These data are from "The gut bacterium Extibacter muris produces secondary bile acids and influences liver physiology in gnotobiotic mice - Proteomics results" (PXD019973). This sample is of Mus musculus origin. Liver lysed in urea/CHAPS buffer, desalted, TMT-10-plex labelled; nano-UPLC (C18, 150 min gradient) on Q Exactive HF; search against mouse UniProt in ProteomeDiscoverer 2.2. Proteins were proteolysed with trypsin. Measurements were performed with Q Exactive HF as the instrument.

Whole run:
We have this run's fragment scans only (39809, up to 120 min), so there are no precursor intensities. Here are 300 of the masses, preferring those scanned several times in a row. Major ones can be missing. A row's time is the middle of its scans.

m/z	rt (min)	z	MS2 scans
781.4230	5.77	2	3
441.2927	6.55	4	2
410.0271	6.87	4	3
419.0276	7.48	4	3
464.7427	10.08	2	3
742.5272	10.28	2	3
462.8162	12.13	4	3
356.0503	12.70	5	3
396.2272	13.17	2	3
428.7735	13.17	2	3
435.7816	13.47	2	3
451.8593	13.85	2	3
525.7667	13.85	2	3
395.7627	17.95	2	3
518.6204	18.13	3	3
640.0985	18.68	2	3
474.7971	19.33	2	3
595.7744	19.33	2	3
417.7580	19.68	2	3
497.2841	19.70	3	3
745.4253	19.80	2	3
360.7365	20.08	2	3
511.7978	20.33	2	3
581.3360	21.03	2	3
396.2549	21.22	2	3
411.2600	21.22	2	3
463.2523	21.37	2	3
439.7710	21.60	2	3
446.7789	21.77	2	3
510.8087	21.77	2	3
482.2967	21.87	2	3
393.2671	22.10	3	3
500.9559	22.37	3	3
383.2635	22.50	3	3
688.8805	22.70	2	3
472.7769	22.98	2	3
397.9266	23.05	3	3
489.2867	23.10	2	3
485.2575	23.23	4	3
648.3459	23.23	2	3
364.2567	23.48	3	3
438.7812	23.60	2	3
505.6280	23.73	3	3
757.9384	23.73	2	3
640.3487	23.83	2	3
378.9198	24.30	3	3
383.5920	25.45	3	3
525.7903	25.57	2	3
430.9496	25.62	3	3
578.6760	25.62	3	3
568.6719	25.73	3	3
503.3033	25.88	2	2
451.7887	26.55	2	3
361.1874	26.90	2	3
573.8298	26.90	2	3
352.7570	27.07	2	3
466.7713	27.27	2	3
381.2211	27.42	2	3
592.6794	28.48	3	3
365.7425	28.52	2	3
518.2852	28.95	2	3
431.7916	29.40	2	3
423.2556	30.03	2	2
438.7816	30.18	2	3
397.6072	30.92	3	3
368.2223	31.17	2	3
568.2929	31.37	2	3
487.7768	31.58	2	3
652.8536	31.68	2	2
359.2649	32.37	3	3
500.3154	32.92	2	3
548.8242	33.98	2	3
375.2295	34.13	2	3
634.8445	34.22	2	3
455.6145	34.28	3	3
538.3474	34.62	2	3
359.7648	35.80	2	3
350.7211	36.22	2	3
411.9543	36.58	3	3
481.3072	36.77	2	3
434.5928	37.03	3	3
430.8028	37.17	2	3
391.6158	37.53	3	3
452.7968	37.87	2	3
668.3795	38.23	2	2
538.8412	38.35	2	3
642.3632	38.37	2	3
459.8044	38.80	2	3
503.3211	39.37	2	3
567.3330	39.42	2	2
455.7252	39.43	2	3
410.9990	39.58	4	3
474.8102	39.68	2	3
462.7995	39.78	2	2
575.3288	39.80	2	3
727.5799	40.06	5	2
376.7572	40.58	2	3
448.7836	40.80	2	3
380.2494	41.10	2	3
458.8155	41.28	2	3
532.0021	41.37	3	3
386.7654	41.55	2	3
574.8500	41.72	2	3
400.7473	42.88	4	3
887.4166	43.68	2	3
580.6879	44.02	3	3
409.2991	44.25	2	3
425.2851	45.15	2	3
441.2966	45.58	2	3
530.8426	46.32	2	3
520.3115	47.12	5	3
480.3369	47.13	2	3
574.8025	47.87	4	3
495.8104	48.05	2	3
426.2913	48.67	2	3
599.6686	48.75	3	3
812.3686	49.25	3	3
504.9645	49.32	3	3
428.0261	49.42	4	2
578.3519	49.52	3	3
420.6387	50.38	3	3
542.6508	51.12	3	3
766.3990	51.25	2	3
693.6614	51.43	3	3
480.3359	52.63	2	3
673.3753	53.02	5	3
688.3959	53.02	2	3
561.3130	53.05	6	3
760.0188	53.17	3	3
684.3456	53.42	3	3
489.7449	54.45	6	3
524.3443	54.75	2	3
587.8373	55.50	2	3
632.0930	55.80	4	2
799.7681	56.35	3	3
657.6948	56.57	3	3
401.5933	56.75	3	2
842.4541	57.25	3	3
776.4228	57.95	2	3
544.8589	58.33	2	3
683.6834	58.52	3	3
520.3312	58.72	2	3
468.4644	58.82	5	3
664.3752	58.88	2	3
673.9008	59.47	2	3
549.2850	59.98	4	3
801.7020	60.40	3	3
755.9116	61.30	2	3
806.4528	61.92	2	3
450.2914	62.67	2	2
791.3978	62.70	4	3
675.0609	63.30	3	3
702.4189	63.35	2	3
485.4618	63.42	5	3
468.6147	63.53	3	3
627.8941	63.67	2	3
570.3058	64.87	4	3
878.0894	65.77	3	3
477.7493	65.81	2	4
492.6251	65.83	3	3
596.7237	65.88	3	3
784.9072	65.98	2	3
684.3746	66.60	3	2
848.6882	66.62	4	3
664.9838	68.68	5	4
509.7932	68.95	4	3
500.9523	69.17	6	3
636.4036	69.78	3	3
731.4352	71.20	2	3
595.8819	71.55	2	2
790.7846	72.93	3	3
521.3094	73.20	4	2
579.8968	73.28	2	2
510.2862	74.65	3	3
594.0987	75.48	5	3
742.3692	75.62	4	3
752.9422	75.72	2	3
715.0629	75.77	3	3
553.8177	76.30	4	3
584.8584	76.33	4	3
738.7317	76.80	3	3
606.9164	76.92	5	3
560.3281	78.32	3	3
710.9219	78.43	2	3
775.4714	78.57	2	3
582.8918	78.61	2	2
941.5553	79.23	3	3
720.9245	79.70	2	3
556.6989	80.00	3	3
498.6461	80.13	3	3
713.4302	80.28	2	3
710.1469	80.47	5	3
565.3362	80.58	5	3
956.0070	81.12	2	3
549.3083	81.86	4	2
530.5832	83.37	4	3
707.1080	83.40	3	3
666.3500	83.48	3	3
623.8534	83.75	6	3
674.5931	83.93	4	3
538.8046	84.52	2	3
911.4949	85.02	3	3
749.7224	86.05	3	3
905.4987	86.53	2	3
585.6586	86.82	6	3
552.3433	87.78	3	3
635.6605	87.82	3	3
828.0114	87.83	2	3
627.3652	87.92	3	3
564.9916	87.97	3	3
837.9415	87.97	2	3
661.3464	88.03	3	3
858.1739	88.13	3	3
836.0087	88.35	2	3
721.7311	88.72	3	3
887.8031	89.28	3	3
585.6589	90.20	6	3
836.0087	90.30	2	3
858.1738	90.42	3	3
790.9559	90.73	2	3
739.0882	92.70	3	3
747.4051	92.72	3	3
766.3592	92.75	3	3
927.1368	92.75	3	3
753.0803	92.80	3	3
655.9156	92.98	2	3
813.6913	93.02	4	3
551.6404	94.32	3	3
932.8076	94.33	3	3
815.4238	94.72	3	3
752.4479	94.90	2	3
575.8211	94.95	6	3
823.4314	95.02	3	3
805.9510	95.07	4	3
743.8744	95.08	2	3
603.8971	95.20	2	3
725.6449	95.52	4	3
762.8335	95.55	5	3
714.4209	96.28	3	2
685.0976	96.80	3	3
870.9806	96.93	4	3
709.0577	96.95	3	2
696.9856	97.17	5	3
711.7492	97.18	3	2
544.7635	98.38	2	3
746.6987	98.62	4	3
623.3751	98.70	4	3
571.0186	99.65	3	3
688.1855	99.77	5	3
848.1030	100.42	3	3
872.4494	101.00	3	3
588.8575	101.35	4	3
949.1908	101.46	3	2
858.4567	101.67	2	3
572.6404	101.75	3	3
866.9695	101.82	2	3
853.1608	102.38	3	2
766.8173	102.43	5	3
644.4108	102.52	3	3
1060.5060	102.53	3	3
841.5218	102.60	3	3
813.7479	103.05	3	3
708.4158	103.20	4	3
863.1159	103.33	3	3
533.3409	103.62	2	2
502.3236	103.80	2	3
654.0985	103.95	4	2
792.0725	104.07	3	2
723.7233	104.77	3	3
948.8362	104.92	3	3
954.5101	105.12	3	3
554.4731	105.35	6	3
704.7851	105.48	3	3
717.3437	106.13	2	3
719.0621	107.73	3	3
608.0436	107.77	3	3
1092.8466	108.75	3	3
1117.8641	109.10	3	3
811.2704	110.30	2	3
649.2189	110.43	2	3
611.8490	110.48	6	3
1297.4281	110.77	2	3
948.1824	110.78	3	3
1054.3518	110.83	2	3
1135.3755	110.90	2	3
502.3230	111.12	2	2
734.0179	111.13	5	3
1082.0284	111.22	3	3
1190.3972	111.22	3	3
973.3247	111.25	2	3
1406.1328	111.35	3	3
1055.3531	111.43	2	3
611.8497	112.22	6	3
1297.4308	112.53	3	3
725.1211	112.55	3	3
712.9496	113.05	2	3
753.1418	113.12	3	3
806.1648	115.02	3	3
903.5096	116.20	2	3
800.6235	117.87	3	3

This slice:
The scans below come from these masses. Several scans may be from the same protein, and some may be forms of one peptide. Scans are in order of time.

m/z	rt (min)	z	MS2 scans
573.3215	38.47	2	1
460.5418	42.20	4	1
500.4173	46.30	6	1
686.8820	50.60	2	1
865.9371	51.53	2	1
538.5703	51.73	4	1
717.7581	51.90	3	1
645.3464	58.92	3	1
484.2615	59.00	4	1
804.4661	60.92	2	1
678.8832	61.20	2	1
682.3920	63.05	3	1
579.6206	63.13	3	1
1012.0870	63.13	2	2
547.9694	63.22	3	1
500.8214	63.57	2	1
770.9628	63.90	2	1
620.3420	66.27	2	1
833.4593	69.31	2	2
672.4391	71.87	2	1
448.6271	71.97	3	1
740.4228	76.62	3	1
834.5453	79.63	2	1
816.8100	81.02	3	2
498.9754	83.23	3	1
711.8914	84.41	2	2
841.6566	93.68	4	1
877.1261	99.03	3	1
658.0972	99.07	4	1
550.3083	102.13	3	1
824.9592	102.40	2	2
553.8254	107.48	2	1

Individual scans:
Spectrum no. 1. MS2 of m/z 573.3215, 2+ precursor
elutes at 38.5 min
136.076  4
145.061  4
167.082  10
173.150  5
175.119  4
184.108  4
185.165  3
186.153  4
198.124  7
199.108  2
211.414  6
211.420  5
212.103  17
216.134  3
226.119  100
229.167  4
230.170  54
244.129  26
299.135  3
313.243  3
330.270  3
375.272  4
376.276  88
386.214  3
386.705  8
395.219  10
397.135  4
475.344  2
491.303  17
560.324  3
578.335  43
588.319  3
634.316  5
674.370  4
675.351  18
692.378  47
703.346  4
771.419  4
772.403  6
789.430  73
ID: GSVLPNSDK[+229.1629]
Estimated confidence: 0.99
Protein: Sterol carrier protein 2 (Scp2, P32020)
Peaks accounted for:
- 145.06: b2
- 184.11: int(PN-CO)
- 212.10: int(PN)
- 216.13: a3
- 226.12: b3-H2O
- 230.17: intact tag
- 244.13: b3
- 299.14: int(PNS)
- 376.28: y1
- 386.21: y5-H2O^2+
- 386.71: y5-NH3^2+
- 395.22: y5^2+
- 491.30: y2
- 560.32: y3-H2O
- 578.34: y3
- 674.37: y4-H2O
- 675.35: y4-NH3
- 692.38: y4
- 771.42: y5-H2O
- 772.40: y5-NH3
- 789.43: y5

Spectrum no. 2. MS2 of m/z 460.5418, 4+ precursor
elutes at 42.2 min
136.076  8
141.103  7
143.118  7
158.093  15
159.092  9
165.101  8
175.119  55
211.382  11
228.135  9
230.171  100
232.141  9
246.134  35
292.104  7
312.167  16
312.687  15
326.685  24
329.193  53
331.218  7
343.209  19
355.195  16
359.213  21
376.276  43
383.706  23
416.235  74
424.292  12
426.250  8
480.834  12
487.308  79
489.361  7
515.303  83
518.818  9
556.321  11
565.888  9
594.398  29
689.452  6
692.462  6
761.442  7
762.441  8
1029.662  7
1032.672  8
ID: [+229.1629]-EGVHGGLINK[+229.1629]K[+229.1629]
Estimated confidence: 0.99
Protein: Profilin-1 (Pfn1, P62962)
Peaks accounted for:
- 228.14: int(IN)
- 230.17: intact tag
- 326.69: b4^2+
- 331.22: a1
- 355.20: b5^2+
- 359.21: b1
- 376.28: y1
- 383.71: b6^2+
- 416.24: b2
- 424.29: y3^2+
- 480.83: y4^2+
- 487.31: a3
- 515.30: b3
- 565.89: y6^2+
- 594.40: y7^2+

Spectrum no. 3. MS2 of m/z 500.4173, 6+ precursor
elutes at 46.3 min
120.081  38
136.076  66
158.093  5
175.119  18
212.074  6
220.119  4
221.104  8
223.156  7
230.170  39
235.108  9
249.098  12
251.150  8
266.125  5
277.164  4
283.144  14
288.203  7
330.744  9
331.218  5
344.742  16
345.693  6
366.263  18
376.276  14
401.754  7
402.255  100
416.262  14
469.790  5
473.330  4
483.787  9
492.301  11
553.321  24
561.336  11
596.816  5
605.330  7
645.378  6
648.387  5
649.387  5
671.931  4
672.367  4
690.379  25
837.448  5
ID: [+229.1629]-TK[+229.1629]DYQDFQHLDNDNDHHQLR
Estimated confidence: 0.99
Protein: Asialoglycoprotein receptor 1 (Asgr1, P34927)
Peaks accounted for:
- 120.08: immonium F
- 136.08: immonium Y
- 158.09: y1-NH3
- 175.12: y1
- 223.16: int(HL-CO)
- 230.17: intact tag
- 251.15: int(HL)
- 266.13: int(QH)
- 277.16: y4^2+
- 288.20: y2
- 331.22: b1
- 344.74: b2^2+
- 345.69: y5^2+
- 402.26: b3^2+
- 416.26: y3
- 483.79: b4^2+
- 553.32: y4
- 596.82: b6-NH3^2+
- 605.33: b6^2+
- 690.38: y5

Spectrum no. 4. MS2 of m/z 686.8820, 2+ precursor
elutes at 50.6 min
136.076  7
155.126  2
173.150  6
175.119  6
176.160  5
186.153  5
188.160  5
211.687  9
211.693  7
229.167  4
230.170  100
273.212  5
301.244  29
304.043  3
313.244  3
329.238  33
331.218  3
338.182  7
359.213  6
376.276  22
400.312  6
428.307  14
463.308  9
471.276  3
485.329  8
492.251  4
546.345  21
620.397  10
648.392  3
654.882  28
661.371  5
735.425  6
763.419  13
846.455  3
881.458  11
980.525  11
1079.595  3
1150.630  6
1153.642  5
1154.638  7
ID: [+229.1629]-VVGYDM[+15.9949]SK[+229.1629]
Estimated confidence: 0.99
Protein: Sterol carrier protein 2 (Scp2, P32020)
Peaks accounted for:
- 136.08: immonium Y
- 230.17: intact tag
- 301.24: a1
- 329.24: b1
- 376.28: y1
- 400.31: a2
- 428.31: b2
- 463.31: y2
- 485.33: b3
- 546.35: y3-CH4SO
- 620.40: a4
- 648.39: b4
- 654.88: p-CH4SO^2+
- 661.37: y4-CH4SO
- 735.43: a5
- 763.42: b5
- 846.46: b6-CH4SO
- 881.46: y6-CH4SO
- 980.53: y7-CH4SO

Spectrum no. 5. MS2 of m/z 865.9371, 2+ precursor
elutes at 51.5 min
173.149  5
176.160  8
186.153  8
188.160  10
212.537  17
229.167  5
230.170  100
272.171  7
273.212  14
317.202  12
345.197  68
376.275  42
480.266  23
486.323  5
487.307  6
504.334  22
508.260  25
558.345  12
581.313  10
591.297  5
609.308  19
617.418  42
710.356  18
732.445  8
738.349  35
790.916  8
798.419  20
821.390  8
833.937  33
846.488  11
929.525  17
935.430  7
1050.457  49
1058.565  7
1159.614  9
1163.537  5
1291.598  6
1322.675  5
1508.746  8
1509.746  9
ID: [+229.1629]-DYTEM[+15.9949]NDLQK[+229.1629]
Estimated confidence: 0.99
Protein: Glutathione peroxidase 1 (Gpx1, P11352)
Peaks accounted for:
- 230.17: intact tag
- 317.20: a1
- 345.20: b1
- 376.28: y1
- 480.27: a2
- 486.32: y2-H2O
- 487.31: y2-NH3
- 504.33: y2
- 508.26: b2
- 581.31: a3
- 591.30: b3-H2O
- 609.31: b3
- 617.42: y3
- 710.36: a4
- 732.45: y4
- 738.35: b4
- 821.39: b5-CH4SO
- 833.94: p-CH4SO^2+
- 846.49: y5
- 929.53: y6-CH4SO
- 935.43: b6-CH4SO
- 1050.46: b7-CH4SO
- 1058.57: y7-CH4SO
- 1159.61: y8-CH4SO
- 1163.54: b8-CH4SO
- 1291.60: b9-CH4SO
- 1322.68: y9-CH4SO

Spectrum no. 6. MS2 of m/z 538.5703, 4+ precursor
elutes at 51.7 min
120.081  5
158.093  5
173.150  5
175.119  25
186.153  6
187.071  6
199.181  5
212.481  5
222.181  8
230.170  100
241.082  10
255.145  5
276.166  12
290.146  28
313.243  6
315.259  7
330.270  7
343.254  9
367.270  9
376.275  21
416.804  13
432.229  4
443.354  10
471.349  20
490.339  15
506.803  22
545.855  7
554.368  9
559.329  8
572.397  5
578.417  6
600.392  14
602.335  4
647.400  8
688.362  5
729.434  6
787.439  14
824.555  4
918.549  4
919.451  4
ID: K[+229.1629]LEEEGEQFVK[+229.1629]K[+229.1629]
Estimated confidence: 0.98
Protein: Sterol carrier protein 2 (Scp2, P32020)
Peaks accounted for:
- 120.08: immonium F
- 230.17: intact tag
- 330.27: a1
- 367.27: y2^2+
- 376.28: y1
- 416.80: y3^2+
- 443.35: a2
- 471.35: b2
- 490.34: y4^2+
- 545.86: y5-NH3^2+
- 554.37: y5^2+
- 572.40: a3
- 600.39: b3
- 647.40: y7^2+
- 729.43: b4

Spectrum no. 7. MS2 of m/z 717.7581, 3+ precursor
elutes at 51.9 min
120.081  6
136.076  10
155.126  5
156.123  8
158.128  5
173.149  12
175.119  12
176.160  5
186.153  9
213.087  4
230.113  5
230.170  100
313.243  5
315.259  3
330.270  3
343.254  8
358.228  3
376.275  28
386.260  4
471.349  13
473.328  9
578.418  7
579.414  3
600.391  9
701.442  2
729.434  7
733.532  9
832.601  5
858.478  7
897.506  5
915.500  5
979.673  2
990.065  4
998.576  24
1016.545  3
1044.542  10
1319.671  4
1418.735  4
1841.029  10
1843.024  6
The same neutral mass as scan 6, at another charge and at about the same time. Recurring here: that scan's b2, b3, b4 and y1.
ID: K[+229.1629]LEEEGEQFVK[+229.1629]K[+229.1629]
Estimated confidence: 0.85
Runners-up: [+229.1629]-KLEEEGEQFVK[+229.1629]K[+229.1629], 0.10
Localization is not certain.
Protein: Sterol carrier protein 2 (Scp2, P32020)
Fragments explained for the leading candidate:
- 120.08: immonium F
- 230.17: intact tag
- 330.27: a1
- 376.28: y1
- 471.35: b2
- 600.39: b3
- 701.44: a4
- 729.43: b4
- 733.53: y2
- 832.60: y3
- 858.48: b5
- 897.51: y11^2+
- 915.50: b6
- 979.67: y4
- 1016.55: a7
- 1044.54: b7
- 1319.67: b9
- 1418.74: b10

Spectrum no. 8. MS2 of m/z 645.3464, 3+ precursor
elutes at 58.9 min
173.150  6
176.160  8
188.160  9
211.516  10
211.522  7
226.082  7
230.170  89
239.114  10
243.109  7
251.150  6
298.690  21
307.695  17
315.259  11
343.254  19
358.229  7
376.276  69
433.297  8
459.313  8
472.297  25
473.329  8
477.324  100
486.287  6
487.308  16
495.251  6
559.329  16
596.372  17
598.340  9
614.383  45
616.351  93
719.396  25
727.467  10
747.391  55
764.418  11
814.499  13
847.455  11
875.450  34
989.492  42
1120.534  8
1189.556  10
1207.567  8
ID: [+229.1629]-LESGMQNMSIHTK[+229.1629]
Estimated confidence: 0.99
Protein: Keratin, type II cytoskeletal 8 (Krt8, P11679) (or a close relative)
Peaks accounted for:
- 230.17: intact tag
- 239.11: int(HT)
- 243.11: int(QN)
- 251.15: int(IH)
- 298.69: y3-H2O^2+
- 307.70: y3^2+
- 315.26: a1
- 343.25: b1
- 376.28: y1
- 459.31: y2-H2O
- 472.30: b2
- 477.32: y2
- 559.33: b3
- 596.37: y3-H2O
- 598.34: b4-H2O
- 614.38: y3
- 616.35: b4
- 719.40: a5
- 727.47: y4
- 747.39: b5
- 814.50: y5
- 847.46: a6
- 875.45: b6
- 989.49: b7
- 1120.53: b8
- 1189.56: b9-H2O
- 1207.57: b9

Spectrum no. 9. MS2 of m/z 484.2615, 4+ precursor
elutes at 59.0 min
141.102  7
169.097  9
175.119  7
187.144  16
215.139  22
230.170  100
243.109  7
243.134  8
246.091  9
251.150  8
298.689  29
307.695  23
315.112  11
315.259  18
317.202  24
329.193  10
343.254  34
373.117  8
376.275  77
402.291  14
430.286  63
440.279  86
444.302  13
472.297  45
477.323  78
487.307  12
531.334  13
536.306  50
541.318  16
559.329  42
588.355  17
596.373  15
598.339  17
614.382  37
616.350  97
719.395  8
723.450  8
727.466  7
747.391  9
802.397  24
The same neutral mass as scan 8, at another charge and at about the same time. The peaks in common include scan 8's b3, b4, b5, y1, y2, y3, y3^2+ and y4.
ID: [+229.1629]-LESGMQNMSIHTK[+229.1629]
Estimated confidence: 0.99
Protein: Keratin, type II cytoskeletal 8 (Krt8, P11679) (or a close relative)
Peaks accounted for:
- 230.17: intact tag
- 243.11: int(QN)
- 246.09: int(NM)
- 251.15: int(IH)
- 298.69: y3-H2O^2+
- 307.70: y3^2+
- 315.26: a1
- 343.25: b1
- 376.28: y1
- 444.30: a2
- 472.30: b2
- 477.32: y2
- 531.33: a3
- 541.32: b3-H2O
- 559.33: b3
- 588.36: a4
- 596.37: y3-H2O
- 598.34: b4-H2O
- 614.38: y3
- 616.35: b4
- 719.40: a5
- 727.47: y4
- 747.39: b5

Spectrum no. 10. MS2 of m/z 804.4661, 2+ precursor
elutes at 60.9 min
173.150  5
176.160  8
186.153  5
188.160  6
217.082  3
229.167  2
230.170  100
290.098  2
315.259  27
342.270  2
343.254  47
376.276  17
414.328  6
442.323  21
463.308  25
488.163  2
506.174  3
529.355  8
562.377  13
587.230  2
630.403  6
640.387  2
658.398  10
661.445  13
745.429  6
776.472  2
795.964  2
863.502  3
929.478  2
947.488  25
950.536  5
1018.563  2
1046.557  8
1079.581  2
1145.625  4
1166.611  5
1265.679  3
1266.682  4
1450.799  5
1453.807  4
ID: [+229.1629]-LVSESSDVVSK[+229.1629]
Estimated confidence: 0.99
Protein: Keratin, type II cytoskeletal 8 (Krt8, P11679) (or a close relative)
Peaks accounted for:
- 217.08: int(SE)
- 230.17: intact tag
- 290.10: int(SSD)
- 315.26: a1
- 343.25: b1
- 376.28: y1
- 414.33: a2
- 442.32: b2
- 463.31: y2
- 529.36: b3
- 562.38: y3
- 630.40: a4
- 640.39: b4-H2O
- 658.40: b4
- 661.45: y4
- 745.43: b5
- 776.47: y5
- 863.50: y6
- 929.48: b7-H2O
- 947.49: b7
- 950.54: y7
- 1018.56: a8
- 1046.56: b8
- 1079.58: y8
- 1145.63: b9
- 1166.61: y9
- 1265.68: y10
- 1266.68: y10 13C

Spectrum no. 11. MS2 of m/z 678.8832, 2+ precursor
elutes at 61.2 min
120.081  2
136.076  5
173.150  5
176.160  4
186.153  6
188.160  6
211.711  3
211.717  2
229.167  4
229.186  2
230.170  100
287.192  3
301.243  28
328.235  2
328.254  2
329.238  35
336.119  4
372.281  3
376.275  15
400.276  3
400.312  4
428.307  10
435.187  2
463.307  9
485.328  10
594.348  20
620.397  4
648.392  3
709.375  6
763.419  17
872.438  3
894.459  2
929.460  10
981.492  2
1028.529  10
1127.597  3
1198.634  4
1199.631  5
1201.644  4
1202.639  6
Against scan 4, the neutral mass is about 16.00 Da lighter. Recurring here: that scan's b1, b2, b3, b4, b5, y1 and y2.
ID: [+229.1629]-VVGYDMSK[+229.1629]
Estimated confidence: 0.99
Protein: Sterol carrier protein 2 (Scp2, P32020)
Peaks accounted for:
- 136.08: immonium Y
- 230.17: intact tag
- 301.24: a1
- 329.24: b1
- 336.12: int(GYD)
- 376.28: y1
- 400.31: a2
- 428.31: b2
- 435.19: int(VGYD)
- 463.31: y2
- 485.33: b3
- 594.35: y3
- 620.40: a4
- 648.39: b4
- 709.38: y4
- 763.42: b5
- 872.44: y5
- 894.46: b6
- 929.46: y6
- 981.49: b7
- 1028.53: y7

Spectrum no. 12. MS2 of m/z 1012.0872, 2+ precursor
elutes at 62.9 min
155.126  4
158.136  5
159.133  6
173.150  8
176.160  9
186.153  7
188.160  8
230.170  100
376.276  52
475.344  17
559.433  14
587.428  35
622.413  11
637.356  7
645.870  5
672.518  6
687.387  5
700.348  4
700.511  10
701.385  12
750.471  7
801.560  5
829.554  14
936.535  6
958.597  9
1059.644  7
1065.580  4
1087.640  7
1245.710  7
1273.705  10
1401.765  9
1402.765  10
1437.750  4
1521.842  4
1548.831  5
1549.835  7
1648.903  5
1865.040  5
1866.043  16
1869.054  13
ID: [+229.1629]-K[+229.1629]LEEEGEQFVK[+229.1629]
Estimated confidence: 0.99
Protein: Sterol carrier protein 2 (Scp2, P32020)
Peaks accounted for:
- 230.17: intact tag
- 376.28: y1
- 475.34: y2
- 559.43: a1
- 587.43: b1
- 622.41: y3
- 637.36: b7^2+
- 672.52: a2
- 700.51: b2
- 701.39: b8^2+
- 750.47: y4
- 801.56: a3
- 829.55: b3
- 936.54: y6
- 958.60: b4
- 1059.64: a5
- 1065.58: y7
- 1087.64: b5
- 1245.71: a7
- 1273.71: b7
- 1401.77: b8
- 1402.77: b8 13C
- 1548.83: b9
- 1549.84: b9 13C

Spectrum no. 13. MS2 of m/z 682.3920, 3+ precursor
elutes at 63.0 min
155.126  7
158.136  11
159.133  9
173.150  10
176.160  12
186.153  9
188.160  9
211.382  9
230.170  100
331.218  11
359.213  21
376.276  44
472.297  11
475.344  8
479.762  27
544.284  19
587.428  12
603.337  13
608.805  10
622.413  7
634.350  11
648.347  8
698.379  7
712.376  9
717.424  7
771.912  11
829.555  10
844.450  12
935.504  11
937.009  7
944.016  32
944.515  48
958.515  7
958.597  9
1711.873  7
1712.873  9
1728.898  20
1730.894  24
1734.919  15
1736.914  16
Against scan 12, this peptide measures about 21.99 Da heavier. Recurring here: scan 12's b1, b3, b4, y1, y2 and y3. Moved by the same mass, divided by the ion's charge: scan 12's b7^2+ to 648.35, b8^2+ to 712.38, y6 to 958.52.
ID: [+229.1629]-K[+229.1629]LEEEGEQFVK[+229.1629], carrying a sodium ion in place of a proton (+21.982 Da) at an undetermined site
Estimated confidence: 0.90
Protein: Sterol carrier protein 2 (Scp2, P32020)
Peaks accounted for:
- 230.17: intact tag
- 376.28: y1
- 475.34: y2
- 479.76: y6^2+
- 544.28: y7^2+
- 587.43: b1
- 608.81: y8^2+
- 622.41: y3
- 648.35: b7^2+
- 712.38: b8^2+
- 829.56: b3
- 958.52: y6
- 958.60: b4

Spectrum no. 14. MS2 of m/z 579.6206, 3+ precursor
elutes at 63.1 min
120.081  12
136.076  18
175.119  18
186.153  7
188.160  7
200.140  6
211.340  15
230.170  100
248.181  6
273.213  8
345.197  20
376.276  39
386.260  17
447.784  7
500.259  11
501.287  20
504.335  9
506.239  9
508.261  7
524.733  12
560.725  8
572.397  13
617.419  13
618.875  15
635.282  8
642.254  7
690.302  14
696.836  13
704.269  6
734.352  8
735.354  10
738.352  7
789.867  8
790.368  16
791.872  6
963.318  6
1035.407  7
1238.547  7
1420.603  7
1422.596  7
Compared with scan 5, the neutral mass is about 5.98 Da heavier. Shared peaks include that scan's b1, b2, b4, y1, y2 and y3.
ID: [+229.1629]-DYTEMNDLQK[+229.1629] + a sodium ion in place of a proton (+21.982 Da) (site open)
Estimated confidence: 0.90
Protein: Glutathione peroxidase 1 (Gpx1, P11352)
Peaks accounted for:
- 136.08: immonium Y
- 230.17: intact tag
- 345.20: b1
- 376.28: y1
- 500.26: y6^2+
- 504.34: y2
- 508.26: b2
- 617.42: y3
- 696.84: y9^2+
- 738.35: b4

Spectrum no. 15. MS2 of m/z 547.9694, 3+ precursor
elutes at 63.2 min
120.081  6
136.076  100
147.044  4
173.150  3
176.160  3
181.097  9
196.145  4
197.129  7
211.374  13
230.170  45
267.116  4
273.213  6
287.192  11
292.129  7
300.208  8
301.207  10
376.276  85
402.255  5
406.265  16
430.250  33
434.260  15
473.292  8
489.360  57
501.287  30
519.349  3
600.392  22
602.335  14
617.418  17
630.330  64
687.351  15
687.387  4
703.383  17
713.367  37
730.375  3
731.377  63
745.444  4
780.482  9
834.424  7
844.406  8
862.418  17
ID: [+229.1629]-AEAETMYQIK[+229.1629]
Estimated confidence: 0.99
Protein: Keratin, type II cytoskeletal 8 (Krt8, P11679) (or a close relative)
Peaks accounted for:
- 136.08: immonium Y
- 230.17: intact tag
- 273.21: a1
- 292.13: int(YQ)
- 301.21: b1
- 376.28: y1
- 402.26: a2
- 430.25: b2
- 473.29: a3
- 489.36: y2
- 501.29: b3
- 600.39: y3-NH3
- 602.34: a4
- 617.42: y3
- 630.33: b4
- 703.38: a5
- 713.37: b5-H2O
- 731.38: b5
- 780.48: y4
- 834.42: a6
- 844.41: b6-H2O
- 862.42: b6

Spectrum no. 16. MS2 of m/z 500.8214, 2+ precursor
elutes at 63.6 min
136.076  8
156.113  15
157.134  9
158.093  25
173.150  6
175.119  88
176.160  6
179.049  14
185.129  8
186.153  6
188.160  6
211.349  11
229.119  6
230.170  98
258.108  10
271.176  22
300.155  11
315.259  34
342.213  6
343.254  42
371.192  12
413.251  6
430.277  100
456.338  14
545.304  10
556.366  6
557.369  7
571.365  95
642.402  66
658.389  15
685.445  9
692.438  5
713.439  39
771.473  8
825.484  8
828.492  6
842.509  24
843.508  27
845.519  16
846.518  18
ID: [+229.1629]-IIDAALR
Estimated confidence: 0.99
Protein: Cytochrome c oxidase subunit 5A, mitochondrial (Cox5a, P12787)
Peaks accounted for:
- 157.13: int(AL-CO)
- 158.09: y1-NH3
- 175.12: y1
- 185.13: int(AL)
- 229.12: int(ID)
- 230.17: intact tag
- 258.11: int(DAA)
- 271.18: y2-NH3
- 300.16: int(IDA)
- 315.26: a1
- 342.21: y3-NH3
- 343.25: b1
- 371.19: int(IDAA)
- 413.25: y4-NH3
- 430.28: y4
- 456.34: b2
- 545.30: y5
- 571.37: b3
- 642.40: b4
- 658.39: y6
- 685.45: a5
- 713.44: b5

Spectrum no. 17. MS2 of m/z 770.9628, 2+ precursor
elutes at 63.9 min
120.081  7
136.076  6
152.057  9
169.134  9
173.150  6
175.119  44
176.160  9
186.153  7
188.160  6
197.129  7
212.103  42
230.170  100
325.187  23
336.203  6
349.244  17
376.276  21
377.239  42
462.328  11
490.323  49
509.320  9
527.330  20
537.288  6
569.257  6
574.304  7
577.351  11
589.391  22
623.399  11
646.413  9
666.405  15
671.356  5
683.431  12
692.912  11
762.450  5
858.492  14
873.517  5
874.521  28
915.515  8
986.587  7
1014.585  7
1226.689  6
ID: [+229.1629]-FLVGPDGVPVRR
Estimated confidence: 0.99
Protein: Glutathione peroxidase 1 (Gpx1, P11352)
Peaks accounted for:
- 120.08: immonium F
- 169.13: int(VP-CO)
- 175.12: y1
- 197.13: int(VP)
- 230.17: intact tag
- 349.24: a1
- 377.24: b1
- 462.33: a2
- 490.32: b2
- 589.39: b3
- 646.41: b4
- 666.41: y6-NH3
- 683.43: y6
- 762.45: p-NH3^2+
- 858.49: b6
- 915.52: b7
- 986.59: a8
- 1014.59: b8

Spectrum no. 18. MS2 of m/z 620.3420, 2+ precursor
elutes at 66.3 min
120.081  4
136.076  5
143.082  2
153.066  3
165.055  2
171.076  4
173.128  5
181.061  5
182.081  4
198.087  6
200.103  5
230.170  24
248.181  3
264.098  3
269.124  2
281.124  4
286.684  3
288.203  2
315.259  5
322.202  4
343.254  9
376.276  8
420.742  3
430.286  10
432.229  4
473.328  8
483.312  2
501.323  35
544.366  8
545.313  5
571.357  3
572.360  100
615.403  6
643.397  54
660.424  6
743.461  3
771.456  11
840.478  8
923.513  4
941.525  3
ID: [+229.1629]-LSAAAQSTVY
Estimated confidence: 0.99
Protein: Glutathione peroxidase 1 (Gpx1, P11352)
Peaks accounted for:
- 136.08: immonium Y
- 143.08: int(AA)
- 182.08: y1
- 200.10: int(AQ)
- 230.17: intact tag
- 315.26: a1
- 343.25: b1
- 430.29: b2
- 473.33: a3
- 483.31: b3-H2O
- 501.32: b3
- 544.37: a4
- 572.36: b4
- 615.40: a5
- 643.40: b5
- 743.46: a6
- 771.46: b6
- 840.48: b7-H2O
- 941.53: b8-H2O

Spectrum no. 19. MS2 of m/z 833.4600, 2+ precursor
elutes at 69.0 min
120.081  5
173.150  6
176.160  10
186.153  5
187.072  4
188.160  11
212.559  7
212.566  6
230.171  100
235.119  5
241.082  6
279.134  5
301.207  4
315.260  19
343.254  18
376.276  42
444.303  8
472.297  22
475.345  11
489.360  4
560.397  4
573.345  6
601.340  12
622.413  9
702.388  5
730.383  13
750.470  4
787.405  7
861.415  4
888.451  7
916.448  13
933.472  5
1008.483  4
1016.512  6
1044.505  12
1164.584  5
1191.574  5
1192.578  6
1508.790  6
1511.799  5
Against scan 12, this peptide measures about 357.25 Da lighter. Recurring here: that scan's y1, y2, y3 and y4. Shifted by that mass: that scan's b2 to 343.25 (b1 here), b3 to 472.30 (b2 here), b4 to 601.34 (b3 here), b5 to 730.38 (b4 here), b7 to 916.45 (b6 here).
ID: [+229.1629]-LEEEGEQFVK[+229.1629]
Estimated confidence: 0.99
Protein: Sterol carrier protein 2 (Scp2, P32020)
Peaks accounted for:
- 120.08: immonium F
- 187.07: int(EG)
- 230.17: intact tag
- 315.26: a1
- 343.25: b1
- 376.28: y1
- 444.30: a2
- 472.30: b2
- 475.35: y2
- 573.35: a3
- 601.34: b3
- 622.41: y3
- 702.39: a4
- 730.38: b4
- 750.47: y4
- 787.41: b5
- 888.45: a6
- 916.45: b6
- 1016.51: a7
- 1044.51: b7
- 1191.57: b8
- 1192.58: b8 13C

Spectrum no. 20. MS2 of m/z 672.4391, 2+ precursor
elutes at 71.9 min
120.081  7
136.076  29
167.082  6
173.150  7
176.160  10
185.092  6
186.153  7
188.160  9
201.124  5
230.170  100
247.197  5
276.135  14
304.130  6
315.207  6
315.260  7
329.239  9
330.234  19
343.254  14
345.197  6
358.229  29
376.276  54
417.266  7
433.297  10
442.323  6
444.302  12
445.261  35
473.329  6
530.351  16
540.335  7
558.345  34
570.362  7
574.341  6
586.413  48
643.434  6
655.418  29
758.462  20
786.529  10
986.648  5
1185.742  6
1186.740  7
ID: [+229.1629]-QSLLSPLK[+229.1629]
Estimated confidence: 0.95
Protein: Keratin, type II cytoskeletal 8 (Krt8, P11679) (or a close relative)
Peaks accounted for:
- 167.08: int(SP-H2O)
- 185.09: int(SP)
- 201.12: int(SL)
- 230.17: intact tag
- 330.23: a1
- 358.23: b1
- 376.28: y1
- 417.27: a2
- 445.26: b2
- 530.35: a3
- 540.34: b3-H2O
- 558.35: b3
- 586.41: y3
- 758.46: b5
- 786.53: y5
- 986.65: y7

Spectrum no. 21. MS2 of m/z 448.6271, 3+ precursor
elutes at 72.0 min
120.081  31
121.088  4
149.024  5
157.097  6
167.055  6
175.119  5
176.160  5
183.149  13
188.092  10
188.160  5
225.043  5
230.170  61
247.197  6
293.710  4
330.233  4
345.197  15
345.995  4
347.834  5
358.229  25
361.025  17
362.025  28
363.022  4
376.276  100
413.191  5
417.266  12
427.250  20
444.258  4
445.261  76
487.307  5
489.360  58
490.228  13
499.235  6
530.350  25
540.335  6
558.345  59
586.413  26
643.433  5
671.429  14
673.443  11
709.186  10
The same neutral mass as scan 20, in a different charge state and at about the same time. Shared peaks include scan 20's b1, b2, b3, y1 and y3.
ID: [+229.1629]-QSLLSPLK[+229.1629]
Estimated confidence: 0.99
Protein: Keratin, type II cytoskeletal 8 (Krt8, P11679) (or a close relative)
Peaks accounted for:
- 230.17: intact tag
- 293.71: y3^2+
- 330.23: a1
- 358.23: b1
- 376.28: y1
- 417.27: a2
- 427.25: b2-H2O
- 445.26: b2
- 489.36: y2
- 530.35: a3
- 540.34: b3-H2O
- 558.35: b3
- 586.41: y3
- 643.43: a4
- 671.43: b4
- 673.44: y4

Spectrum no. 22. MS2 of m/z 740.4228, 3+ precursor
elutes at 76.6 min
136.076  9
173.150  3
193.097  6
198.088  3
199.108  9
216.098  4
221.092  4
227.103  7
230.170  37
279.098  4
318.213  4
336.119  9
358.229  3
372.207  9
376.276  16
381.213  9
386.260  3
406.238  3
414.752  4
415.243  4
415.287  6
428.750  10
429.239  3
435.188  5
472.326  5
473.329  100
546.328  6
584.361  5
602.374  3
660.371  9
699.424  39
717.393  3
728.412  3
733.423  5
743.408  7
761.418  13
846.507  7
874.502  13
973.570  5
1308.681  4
ID: K[+229.1629]GMNTLVGYDLVPEPK[+229.1629]
Estimated confidence: 0.90
Runners-up: [+229.1629]-KGMNTLVGYDLVPEPK[+229.1629], 0.05
Localization is not certain.
Protein: Cytochrome c oxidase subunit 5A, mitochondrial (Cox5a, P12787)
Fragments explained for the leading candidate:
- 136.08: immonium Y
- 193.10: int(GY-CO)
- 198.09: int(NT-H2O)
- 199.11: int(PE-CO)
- 216.10: int(NT)
- 221.09: int(GY)
- 227.10: int(PE)
- 230.17: intact tag
- 279.10: int(YD)
- 336.12: int(GYD)
- 372.21: b5-H2O^2+
- 376.28: y1
- 381.21: b5^2+
- 415.29: b2
- 428.75: b6-H2O^2+
- 429.24: b6-NH3^2+
- 435.19: int(VGYD)
- 473.33: y2
- 546.33: b3
- 584.36: y3-H2O
- 602.37: y3
- 660.37: b4
- 699.42: y4
- 733.42: a5
- 743.41: b5-H2O
- 761.42: b5
- 846.51: a6
- 874.50: b6
- 973.57: b7
- 1308.68: b10

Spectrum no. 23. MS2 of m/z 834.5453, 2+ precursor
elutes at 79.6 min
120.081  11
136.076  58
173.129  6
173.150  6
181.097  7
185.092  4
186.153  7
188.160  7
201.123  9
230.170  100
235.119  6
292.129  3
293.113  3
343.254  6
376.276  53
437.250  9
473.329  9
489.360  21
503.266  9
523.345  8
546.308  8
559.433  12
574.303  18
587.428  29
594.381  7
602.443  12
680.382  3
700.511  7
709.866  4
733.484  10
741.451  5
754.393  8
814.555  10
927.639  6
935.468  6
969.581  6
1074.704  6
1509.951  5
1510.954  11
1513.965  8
ID: [+229.1629]-K[+229.1629]IGGIFAFK[+229.1629]
Estimated confidence: 0.99
Protein: Sterol carrier protein 2 (Scp2, P32020)
Peaks accounted for:
- 120.08: immonium F
- 230.17: intact tag
- 376.28: y1
- 523.35: y2
- 559.43: a1
- 587.43: b1
- 594.38: y3
- 700.51: b2
- 741.45: y4
- 814.56: b4
- 927.64: b5
- 1074.70: b6

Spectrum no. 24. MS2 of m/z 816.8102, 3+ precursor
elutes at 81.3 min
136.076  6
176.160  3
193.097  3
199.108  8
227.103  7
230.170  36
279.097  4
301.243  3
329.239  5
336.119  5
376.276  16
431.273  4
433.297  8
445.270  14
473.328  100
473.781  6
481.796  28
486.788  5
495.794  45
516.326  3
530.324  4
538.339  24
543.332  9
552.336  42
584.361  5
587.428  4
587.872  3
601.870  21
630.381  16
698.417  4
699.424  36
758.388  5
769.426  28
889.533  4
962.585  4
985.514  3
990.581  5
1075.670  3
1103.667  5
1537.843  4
Against scan 22, the neutral mass is about 229.16 Da heavier. Shared peaks include scan 22's y1, y2 and y4. Moved by the same mass, divided by the ion's charge: that scan's b4 to 889.53, b5 to 990.58, b5^2+ to 495.79, b6 to 1103.67, b10 to 1537.84.
ID: [+229.1629]-K[+229.1629]GMNTLVGYDLVPEPK[+229.1629]
Estimated confidence: 0.99
Protein: Cytochrome c oxidase subunit 5A, mitochondrial (Cox5a, P12787)
Peaks accounted for:
- 136.08: immonium Y
- 199.11: int(PE-CO)
- 227.10: int(PE)
- 230.17: intact tag
- 279.10: int(YD)
- 336.12: int(GYD)
- 376.28: y1
- 445.27: b4^2+
- 473.33: y2
- 486.79: b5-H2O^2+
- 495.79: b5^2+
- 543.33: b6-H2O^2+
- 552.34: b6^2+
- 584.36: y3-H2O
- 587.43: b1
- 601.87: b7^2+
- 630.38: b8^2+
- 699.42: y4
- 769.43: b10^2+
- 889.53: b4
- 962.59: a5
- 990.58: b5
- 1075.67: a6
- 1103.67: b6
- 1537.84: b10

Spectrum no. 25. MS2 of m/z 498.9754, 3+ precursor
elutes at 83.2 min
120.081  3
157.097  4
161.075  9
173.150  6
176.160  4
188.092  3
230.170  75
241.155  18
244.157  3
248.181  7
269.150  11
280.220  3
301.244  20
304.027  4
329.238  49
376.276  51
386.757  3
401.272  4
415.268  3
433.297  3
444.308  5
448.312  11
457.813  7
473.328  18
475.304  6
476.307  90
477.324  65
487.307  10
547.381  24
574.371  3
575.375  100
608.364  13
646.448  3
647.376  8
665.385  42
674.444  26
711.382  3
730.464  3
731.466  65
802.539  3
ID: [+229.1629]-VFVVGVGMTK[+229.1629]
Estimated confidence: 0.99
Protein: Sterol carrier protein 2 (Scp2, P32020)
Peaks accounted for:
- 120.08: immonium F
- 157.10: int(VG)
- 230.17: intact tag
- 301.24: a1
- 329.24: b1
- 376.28: y1
- 448.31: a2
- 476.31: b2
- 477.32: y2
- 547.38: a3
- 575.38: b3
- 608.36: y3
- 646.45: a4
- 647.38: y4-H2O
- 665.39: y4
- 674.44: b4
- 731.47: b5

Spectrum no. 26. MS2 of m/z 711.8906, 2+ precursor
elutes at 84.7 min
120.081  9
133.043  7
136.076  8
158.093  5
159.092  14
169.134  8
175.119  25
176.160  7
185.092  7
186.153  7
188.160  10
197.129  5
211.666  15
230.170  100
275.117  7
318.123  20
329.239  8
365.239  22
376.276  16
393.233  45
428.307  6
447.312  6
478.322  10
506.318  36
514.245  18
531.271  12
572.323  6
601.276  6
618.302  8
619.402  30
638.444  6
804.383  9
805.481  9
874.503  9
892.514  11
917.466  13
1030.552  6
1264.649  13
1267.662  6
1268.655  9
ID: [+229.1629]-YIIWSPVC[+57.0215]R
Estimated confidence: 0.99
Protein: Glutathione peroxidase 1 (Gpx1, P11352)
Peaks accounted for:
- 133.04: immonium C(cam)
- 136.08: immonium Y
- 158.09: y1-NH3
- 159.09: immonium W
- 169.13: int(PV-CO)
- 175.12: y1
- 185.09: int(SP)
- 197.13: int(PV)
- 230.17: intact tag
- 318.12: y2-NH3
- 365.24: a1
- 393.23: b1
- 478.32: a2
- 506.32: b2
- 514.25: y4-NH3
- 531.27: y4
- 601.28: y5-NH3
- 618.30: y5
- 619.40: b3
- 804.38: y6
- 805.48: b4
- 874.50: b5-H2O
- 892.51: b5
- 917.47: y7
- 1030.55: y8

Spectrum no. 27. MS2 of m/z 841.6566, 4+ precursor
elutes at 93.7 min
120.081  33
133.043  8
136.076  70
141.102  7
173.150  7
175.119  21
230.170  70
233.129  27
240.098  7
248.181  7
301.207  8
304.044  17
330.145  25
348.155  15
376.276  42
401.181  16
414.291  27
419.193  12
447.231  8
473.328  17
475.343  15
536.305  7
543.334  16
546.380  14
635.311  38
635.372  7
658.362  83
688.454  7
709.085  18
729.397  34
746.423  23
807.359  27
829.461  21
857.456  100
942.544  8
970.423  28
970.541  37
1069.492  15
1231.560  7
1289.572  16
ID: [+229.1629]-ALEDAQIPYSAVEQAC[+57.0215]VGYVYGDSTSGQR
Estimated confidence: 0.99
Protein: Sterol carrier protein 2 (Scp2, P32020)
Peaks accounted for:
- 133.04: immonium C(cam)
- 136.08: immonium Y
- 175.12: y1
- 230.17: intact tag
- 301.21: b1
- 330.15: int(PYS-H2O)
- 348.16: int(PYS)
- 414.29: b2
- 419.19: int(PYSA)
- 447.23: y4
- 543.33: b3
- 635.31: y6
- 658.36: b4
- 729.40: b5
- 807.36: y8
- 829.46: a6
- 857.46: b6
- 942.54: a7
- 970.42: y9
- 970.54: b7
- 1069.49: y10
- 1289.57: y12

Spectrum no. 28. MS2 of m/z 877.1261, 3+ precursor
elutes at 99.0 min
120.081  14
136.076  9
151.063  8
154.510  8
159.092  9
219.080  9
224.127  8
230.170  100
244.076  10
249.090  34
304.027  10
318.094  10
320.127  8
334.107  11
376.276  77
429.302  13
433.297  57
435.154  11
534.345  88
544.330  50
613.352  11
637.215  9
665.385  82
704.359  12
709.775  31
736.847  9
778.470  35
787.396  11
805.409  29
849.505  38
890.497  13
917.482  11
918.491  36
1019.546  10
ID: K[+229.1629]ADC[+57.0215]TITM[+15.9949]ADSDLLALMTGK[+229.1629]
Estimated confidence: 0.98
Protein: Sterol carrier protein 2 (Scp2, P32020)
Peaks accounted for:
- 219.08: int(M[+15.9949]A)
- 230.17: intact tag
- 249.09: int(TM[+15.9949])
- 318.09: int(DSD)
- 320.13: int(TM[+15.9949]A)
- 334.11: int(M[+15.9949]AD)
- 376.28: y1
- 429.30: b2
- 433.30: y2
- 435.15: int(TM[+15.9949]AD)
- 534.35: y3
- 544.33: b3
- 665.39: y4
- 704.36: b4
- 778.47: y5
- 787.40: b5-H2O
- 805.41: b5
- 849.51: y6
- 890.50: a6
- 918.49: b6
- 1019.55: b7

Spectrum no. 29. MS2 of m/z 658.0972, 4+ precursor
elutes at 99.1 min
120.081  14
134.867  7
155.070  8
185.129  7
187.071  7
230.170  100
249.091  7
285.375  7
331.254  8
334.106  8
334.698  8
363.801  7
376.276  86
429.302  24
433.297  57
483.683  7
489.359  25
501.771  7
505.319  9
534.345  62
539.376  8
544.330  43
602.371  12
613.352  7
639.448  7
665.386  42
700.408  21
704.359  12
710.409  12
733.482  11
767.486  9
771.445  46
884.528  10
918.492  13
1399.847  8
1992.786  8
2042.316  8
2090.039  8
The same neutral mass as scan 28, at another charge and at about the same time. Shared peaks include that scan's b2, b3, b4, b6, y1, y2, y3 and y4.
ID: K[+229.1629]ADC[+57.0215]TITM[+15.9949]ADSDLLALMTGK[+229.1629]
Estimated confidence: 0.90
Protein: Sterol carrier protein 2 (Scp2, P32020)
Peaks accounted for:
- 185.13: int(LA)
- 187.07: int(AD)
- 230.17: intact tag
- 249.09: int(TM[+15.9949])
- 334.11: int(M[+15.9949]AD)
- 376.28: y1
- 429.30: b2
- 433.30: y2
- 534.35: y3
- 544.33: b3
- 665.39: y4
- 704.36: b4
- 918.49: b6

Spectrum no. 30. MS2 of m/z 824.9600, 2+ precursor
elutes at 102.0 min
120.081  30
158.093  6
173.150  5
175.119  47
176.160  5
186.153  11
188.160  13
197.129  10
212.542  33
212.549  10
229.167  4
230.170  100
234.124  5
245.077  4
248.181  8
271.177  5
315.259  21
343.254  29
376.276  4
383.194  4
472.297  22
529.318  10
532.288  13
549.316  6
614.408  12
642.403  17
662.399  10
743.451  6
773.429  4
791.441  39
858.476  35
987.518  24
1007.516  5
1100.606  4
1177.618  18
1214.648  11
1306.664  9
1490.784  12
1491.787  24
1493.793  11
ID: [+229.1629]-LEGLTDEINFLR
Estimated confidence: 0.99
Protein: Keratin, type II cytoskeletal 8 (Krt8, P11679) (or a close relative)
Peaks accounted for:
- 120.08: immonium F
- 158.09: y1-NH3
- 175.12: y1
- 230.17: intact tag
- 245.08: int(DE)
- 271.18: y2-NH3
- 315.26: a1
- 343.25: b1
- 472.30: b2
- 529.32: b3
- 532.29: y4-NH3
- 549.32: y4
- 614.41: a4
- 642.40: b4
- 662.40: y5
- 743.45: b5
- 773.43: y6-H2O
- 791.44: y6
- 858.48: b6
- 987.52: b7
- 1007.52: y8
- 1100.61: b8
- 1177.62: y10
- 1214.65: b9
- 1306.66: y11

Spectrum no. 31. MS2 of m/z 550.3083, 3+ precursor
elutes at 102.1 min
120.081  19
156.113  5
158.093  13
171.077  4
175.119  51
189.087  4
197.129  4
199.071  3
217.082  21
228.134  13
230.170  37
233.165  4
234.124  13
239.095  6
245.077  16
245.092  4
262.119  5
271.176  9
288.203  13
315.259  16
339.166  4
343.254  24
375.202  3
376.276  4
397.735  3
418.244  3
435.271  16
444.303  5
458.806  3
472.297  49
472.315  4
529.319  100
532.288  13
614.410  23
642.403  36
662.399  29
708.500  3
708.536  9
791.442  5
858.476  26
Same neutral mass as scan 30, at another charge and at about the same time. Shared peaks include scan 30's b1, b2, b3, b4, b6, y1, y5 and y6.
ID: [+229.1629]-LEGLTDEINFLR
Estimated confidence: 0.99
Protein: Keratin, type II cytoskeletal 8 (Krt8, P11679) (or a close relative)
Peaks accounted for:
- 120.08: immonium F
- 158.09: y1-NH3
- 175.12: y1
- 189.09: int(TD-CO)
- 199.07: int(TD-H2O)
- 217.08: int(TD)
- 228.13: int(IN)
- 230.17: intact tag
- 234.12: int(NF-CO)
- 245.08: int(DE)
- 262.12: int(NF)
- 271.18: y2-NH3
- 288.20: y2
- 315.26: a1
- 343.25: b1
- 375.20: int(INF)
- 418.24: y3-NH3
- 435.27: y3
- 444.30: a2
- 472.30: b2
- 529.32: b3
- 532.29: y4-NH3
- 614.41: a4
- 642.40: b4
- 662.40: y5
- 791.44: y6
- 858.48: b6

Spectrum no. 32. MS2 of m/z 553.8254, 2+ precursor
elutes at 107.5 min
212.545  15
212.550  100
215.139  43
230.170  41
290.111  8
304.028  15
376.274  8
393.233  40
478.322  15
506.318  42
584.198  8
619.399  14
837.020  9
Against scan 26, the neutral mass is about 316.13 Da lighter. Shared peaks include that scan's b1, b2 and b3. Shifted by that mass: scan 26's y4 to 215.14 (y2 here).
ID: [+229.1629]-YIIWSPV
Estimated confidence: 0.95
Protein: Glutathione peroxidase 1 (Gpx1, P11352)
Peaks accounted for:
- 215.14: y2
- 230.17: intact tag
- 393.23: b1
- 478.32: a2
- 506.32: b2
- 619.40: b3

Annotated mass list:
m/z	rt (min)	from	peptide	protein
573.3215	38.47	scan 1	GSVLPNSDK[+229.1629]	Scp2
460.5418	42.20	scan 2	[+229.1629]-EGVHGGLINK[+229.1629]K[+229.1629]	Pfn1
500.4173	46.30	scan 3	[+229.1629]-TK[+229.1629]DYQDFQHLDNDNDHHQLR	Asgr1
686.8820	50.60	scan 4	[+229.1629]-VVGYDM[+15.9949]SK[+229.1629]	Scp2
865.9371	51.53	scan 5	[+229.1629]-DYTEM[+15.9949]NDLQK[+229.1629]	Gpx1
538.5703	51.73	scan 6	K[+229.1629]LEEEGEQFVK[+229.1629]K[+229.1629]	Scp2
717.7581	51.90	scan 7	K[+229.1629]LEEEGEQFVK[+229.1629]K[+229.1629] (site uncertain)	Scp2
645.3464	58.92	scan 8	[+229.1629]-LESGMQNMSIHTK[+229.1629]	Krt8 (or a close relative)
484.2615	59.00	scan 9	[+229.1629]-LESGMQNMSIHTK[+229.1629]	Krt8 (or a close relative)
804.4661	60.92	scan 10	[+229.1629]-LVSESSDVVSK[+229.1629]	Krt8 (or a close relative)
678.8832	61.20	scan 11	[+229.1629]-VVGYDMSK[+229.1629]	Scp2
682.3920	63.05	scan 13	[+229.1629]-K[+229.1629]LEEEGEQFVK[+229.1629], carrying a sodium ion in place of a proton (+21.982 Da) at an undetermined site	Scp2
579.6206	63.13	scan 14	[+229.1629]-DYTEMNDLQK[+229.1629] with a sodium ion in place of a proton (+21.982 Da); the site is not settled	Gpx1
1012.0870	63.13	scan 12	[+229.1629]-K[+229.1629]LEEEGEQFVK[+229.1629]	Scp2
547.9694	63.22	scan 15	[+229.1629]-AEAETMYQIK[+229.1629]	Krt8 (or a close relative)
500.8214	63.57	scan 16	[+229.1629]-IIDAALR	Cox5a
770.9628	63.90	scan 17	[+229.1629]-FLVGPDGVPVRR	Gpx1
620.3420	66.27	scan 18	[+229.1629]-LSAAAQSTVY	Gpx1
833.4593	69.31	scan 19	[+229.1629]-LEEEGEQFVK[+229.1629]	Scp2
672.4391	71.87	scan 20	[+229.1629]-QSLLSPLK[+229.1629]	Krt8 (or a close relative)
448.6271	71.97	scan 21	[+229.1629]-QSLLSPLK[+229.1629]	Krt8 (or a close relative)
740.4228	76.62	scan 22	K[+229.1629]GMNTLVGYDLVPEPK[+229.1629] (site uncertain)	Cox5a
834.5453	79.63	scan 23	[+229.1629]-K[+229.1629]IGGIFAFK[+229.1629]	Scp2
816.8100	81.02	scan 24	[+229.1629]-K[+229.1629]GMNTLVGYDLVPEPK[+229.1629]	Cox5a
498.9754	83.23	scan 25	[+229.1629]-VFVVGVGMTK[+229.1629]	Scp2
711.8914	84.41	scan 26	[+229.1629]-YIIWSPVC[+57.0215]R	Gpx1
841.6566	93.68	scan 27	[+229.1629]-ALEDAQIPYSAVEQAC[+57.0215]VGYVYGDSTSGQR	Scp2
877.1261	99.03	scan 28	K[+229.1629]ADC[+57.0215]TITM[+15.9949]ADSDLLALMTGK[+229.1629]	Scp2
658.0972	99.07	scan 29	K[+229.1629]ADC[+57.0215]TITM[+15.9949]ADSDLLALMTGK[+229.1629]	Scp2
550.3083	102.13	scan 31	[+229.1629]-LEGLTDEINFLR	Krt8 (or a close relative)
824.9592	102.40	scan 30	[+229.1629]-LEGLTDEINFLR	Krt8 (or a close relative)
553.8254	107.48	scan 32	[+229.1629]-YIIWSPV	Gpx1

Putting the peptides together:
- Scans 1, 4, 6, 7, 11, 12, 13, 19, 23, 25, 27, 28 and 29: 9 peptides of Sterol carrier protein 2 (Scp2, P32020). These scans cover residues 14-23, 46-74, 275-282, 443-462 and 483-511 of its 547 residues.
- Scans 5, 14, 17, 18, 26 and 32: 5 peptides of Glutathione peroxidase 1 (Gpx1, P11352). These scans cover residues 6-15, 53-62, 147-155 and 165-176 of its 201 residues.
- Scans 8, 9, 10, 15, 20, 21, 30 and 31: 5 peptides of Keratin, type II cytoskeletal 8 (Krt8, P11679). These scans cover residues 76-83, 220-231, 282-291, 408-420 and 480-490 of its 490 residues.
- Scans 16, 22 and 24: 2 peptides of Cytochrome c oxidase subunit 5A, mitochondrial (Cox5a, P12787). These scans cover residues 68-90 of its 146 residues.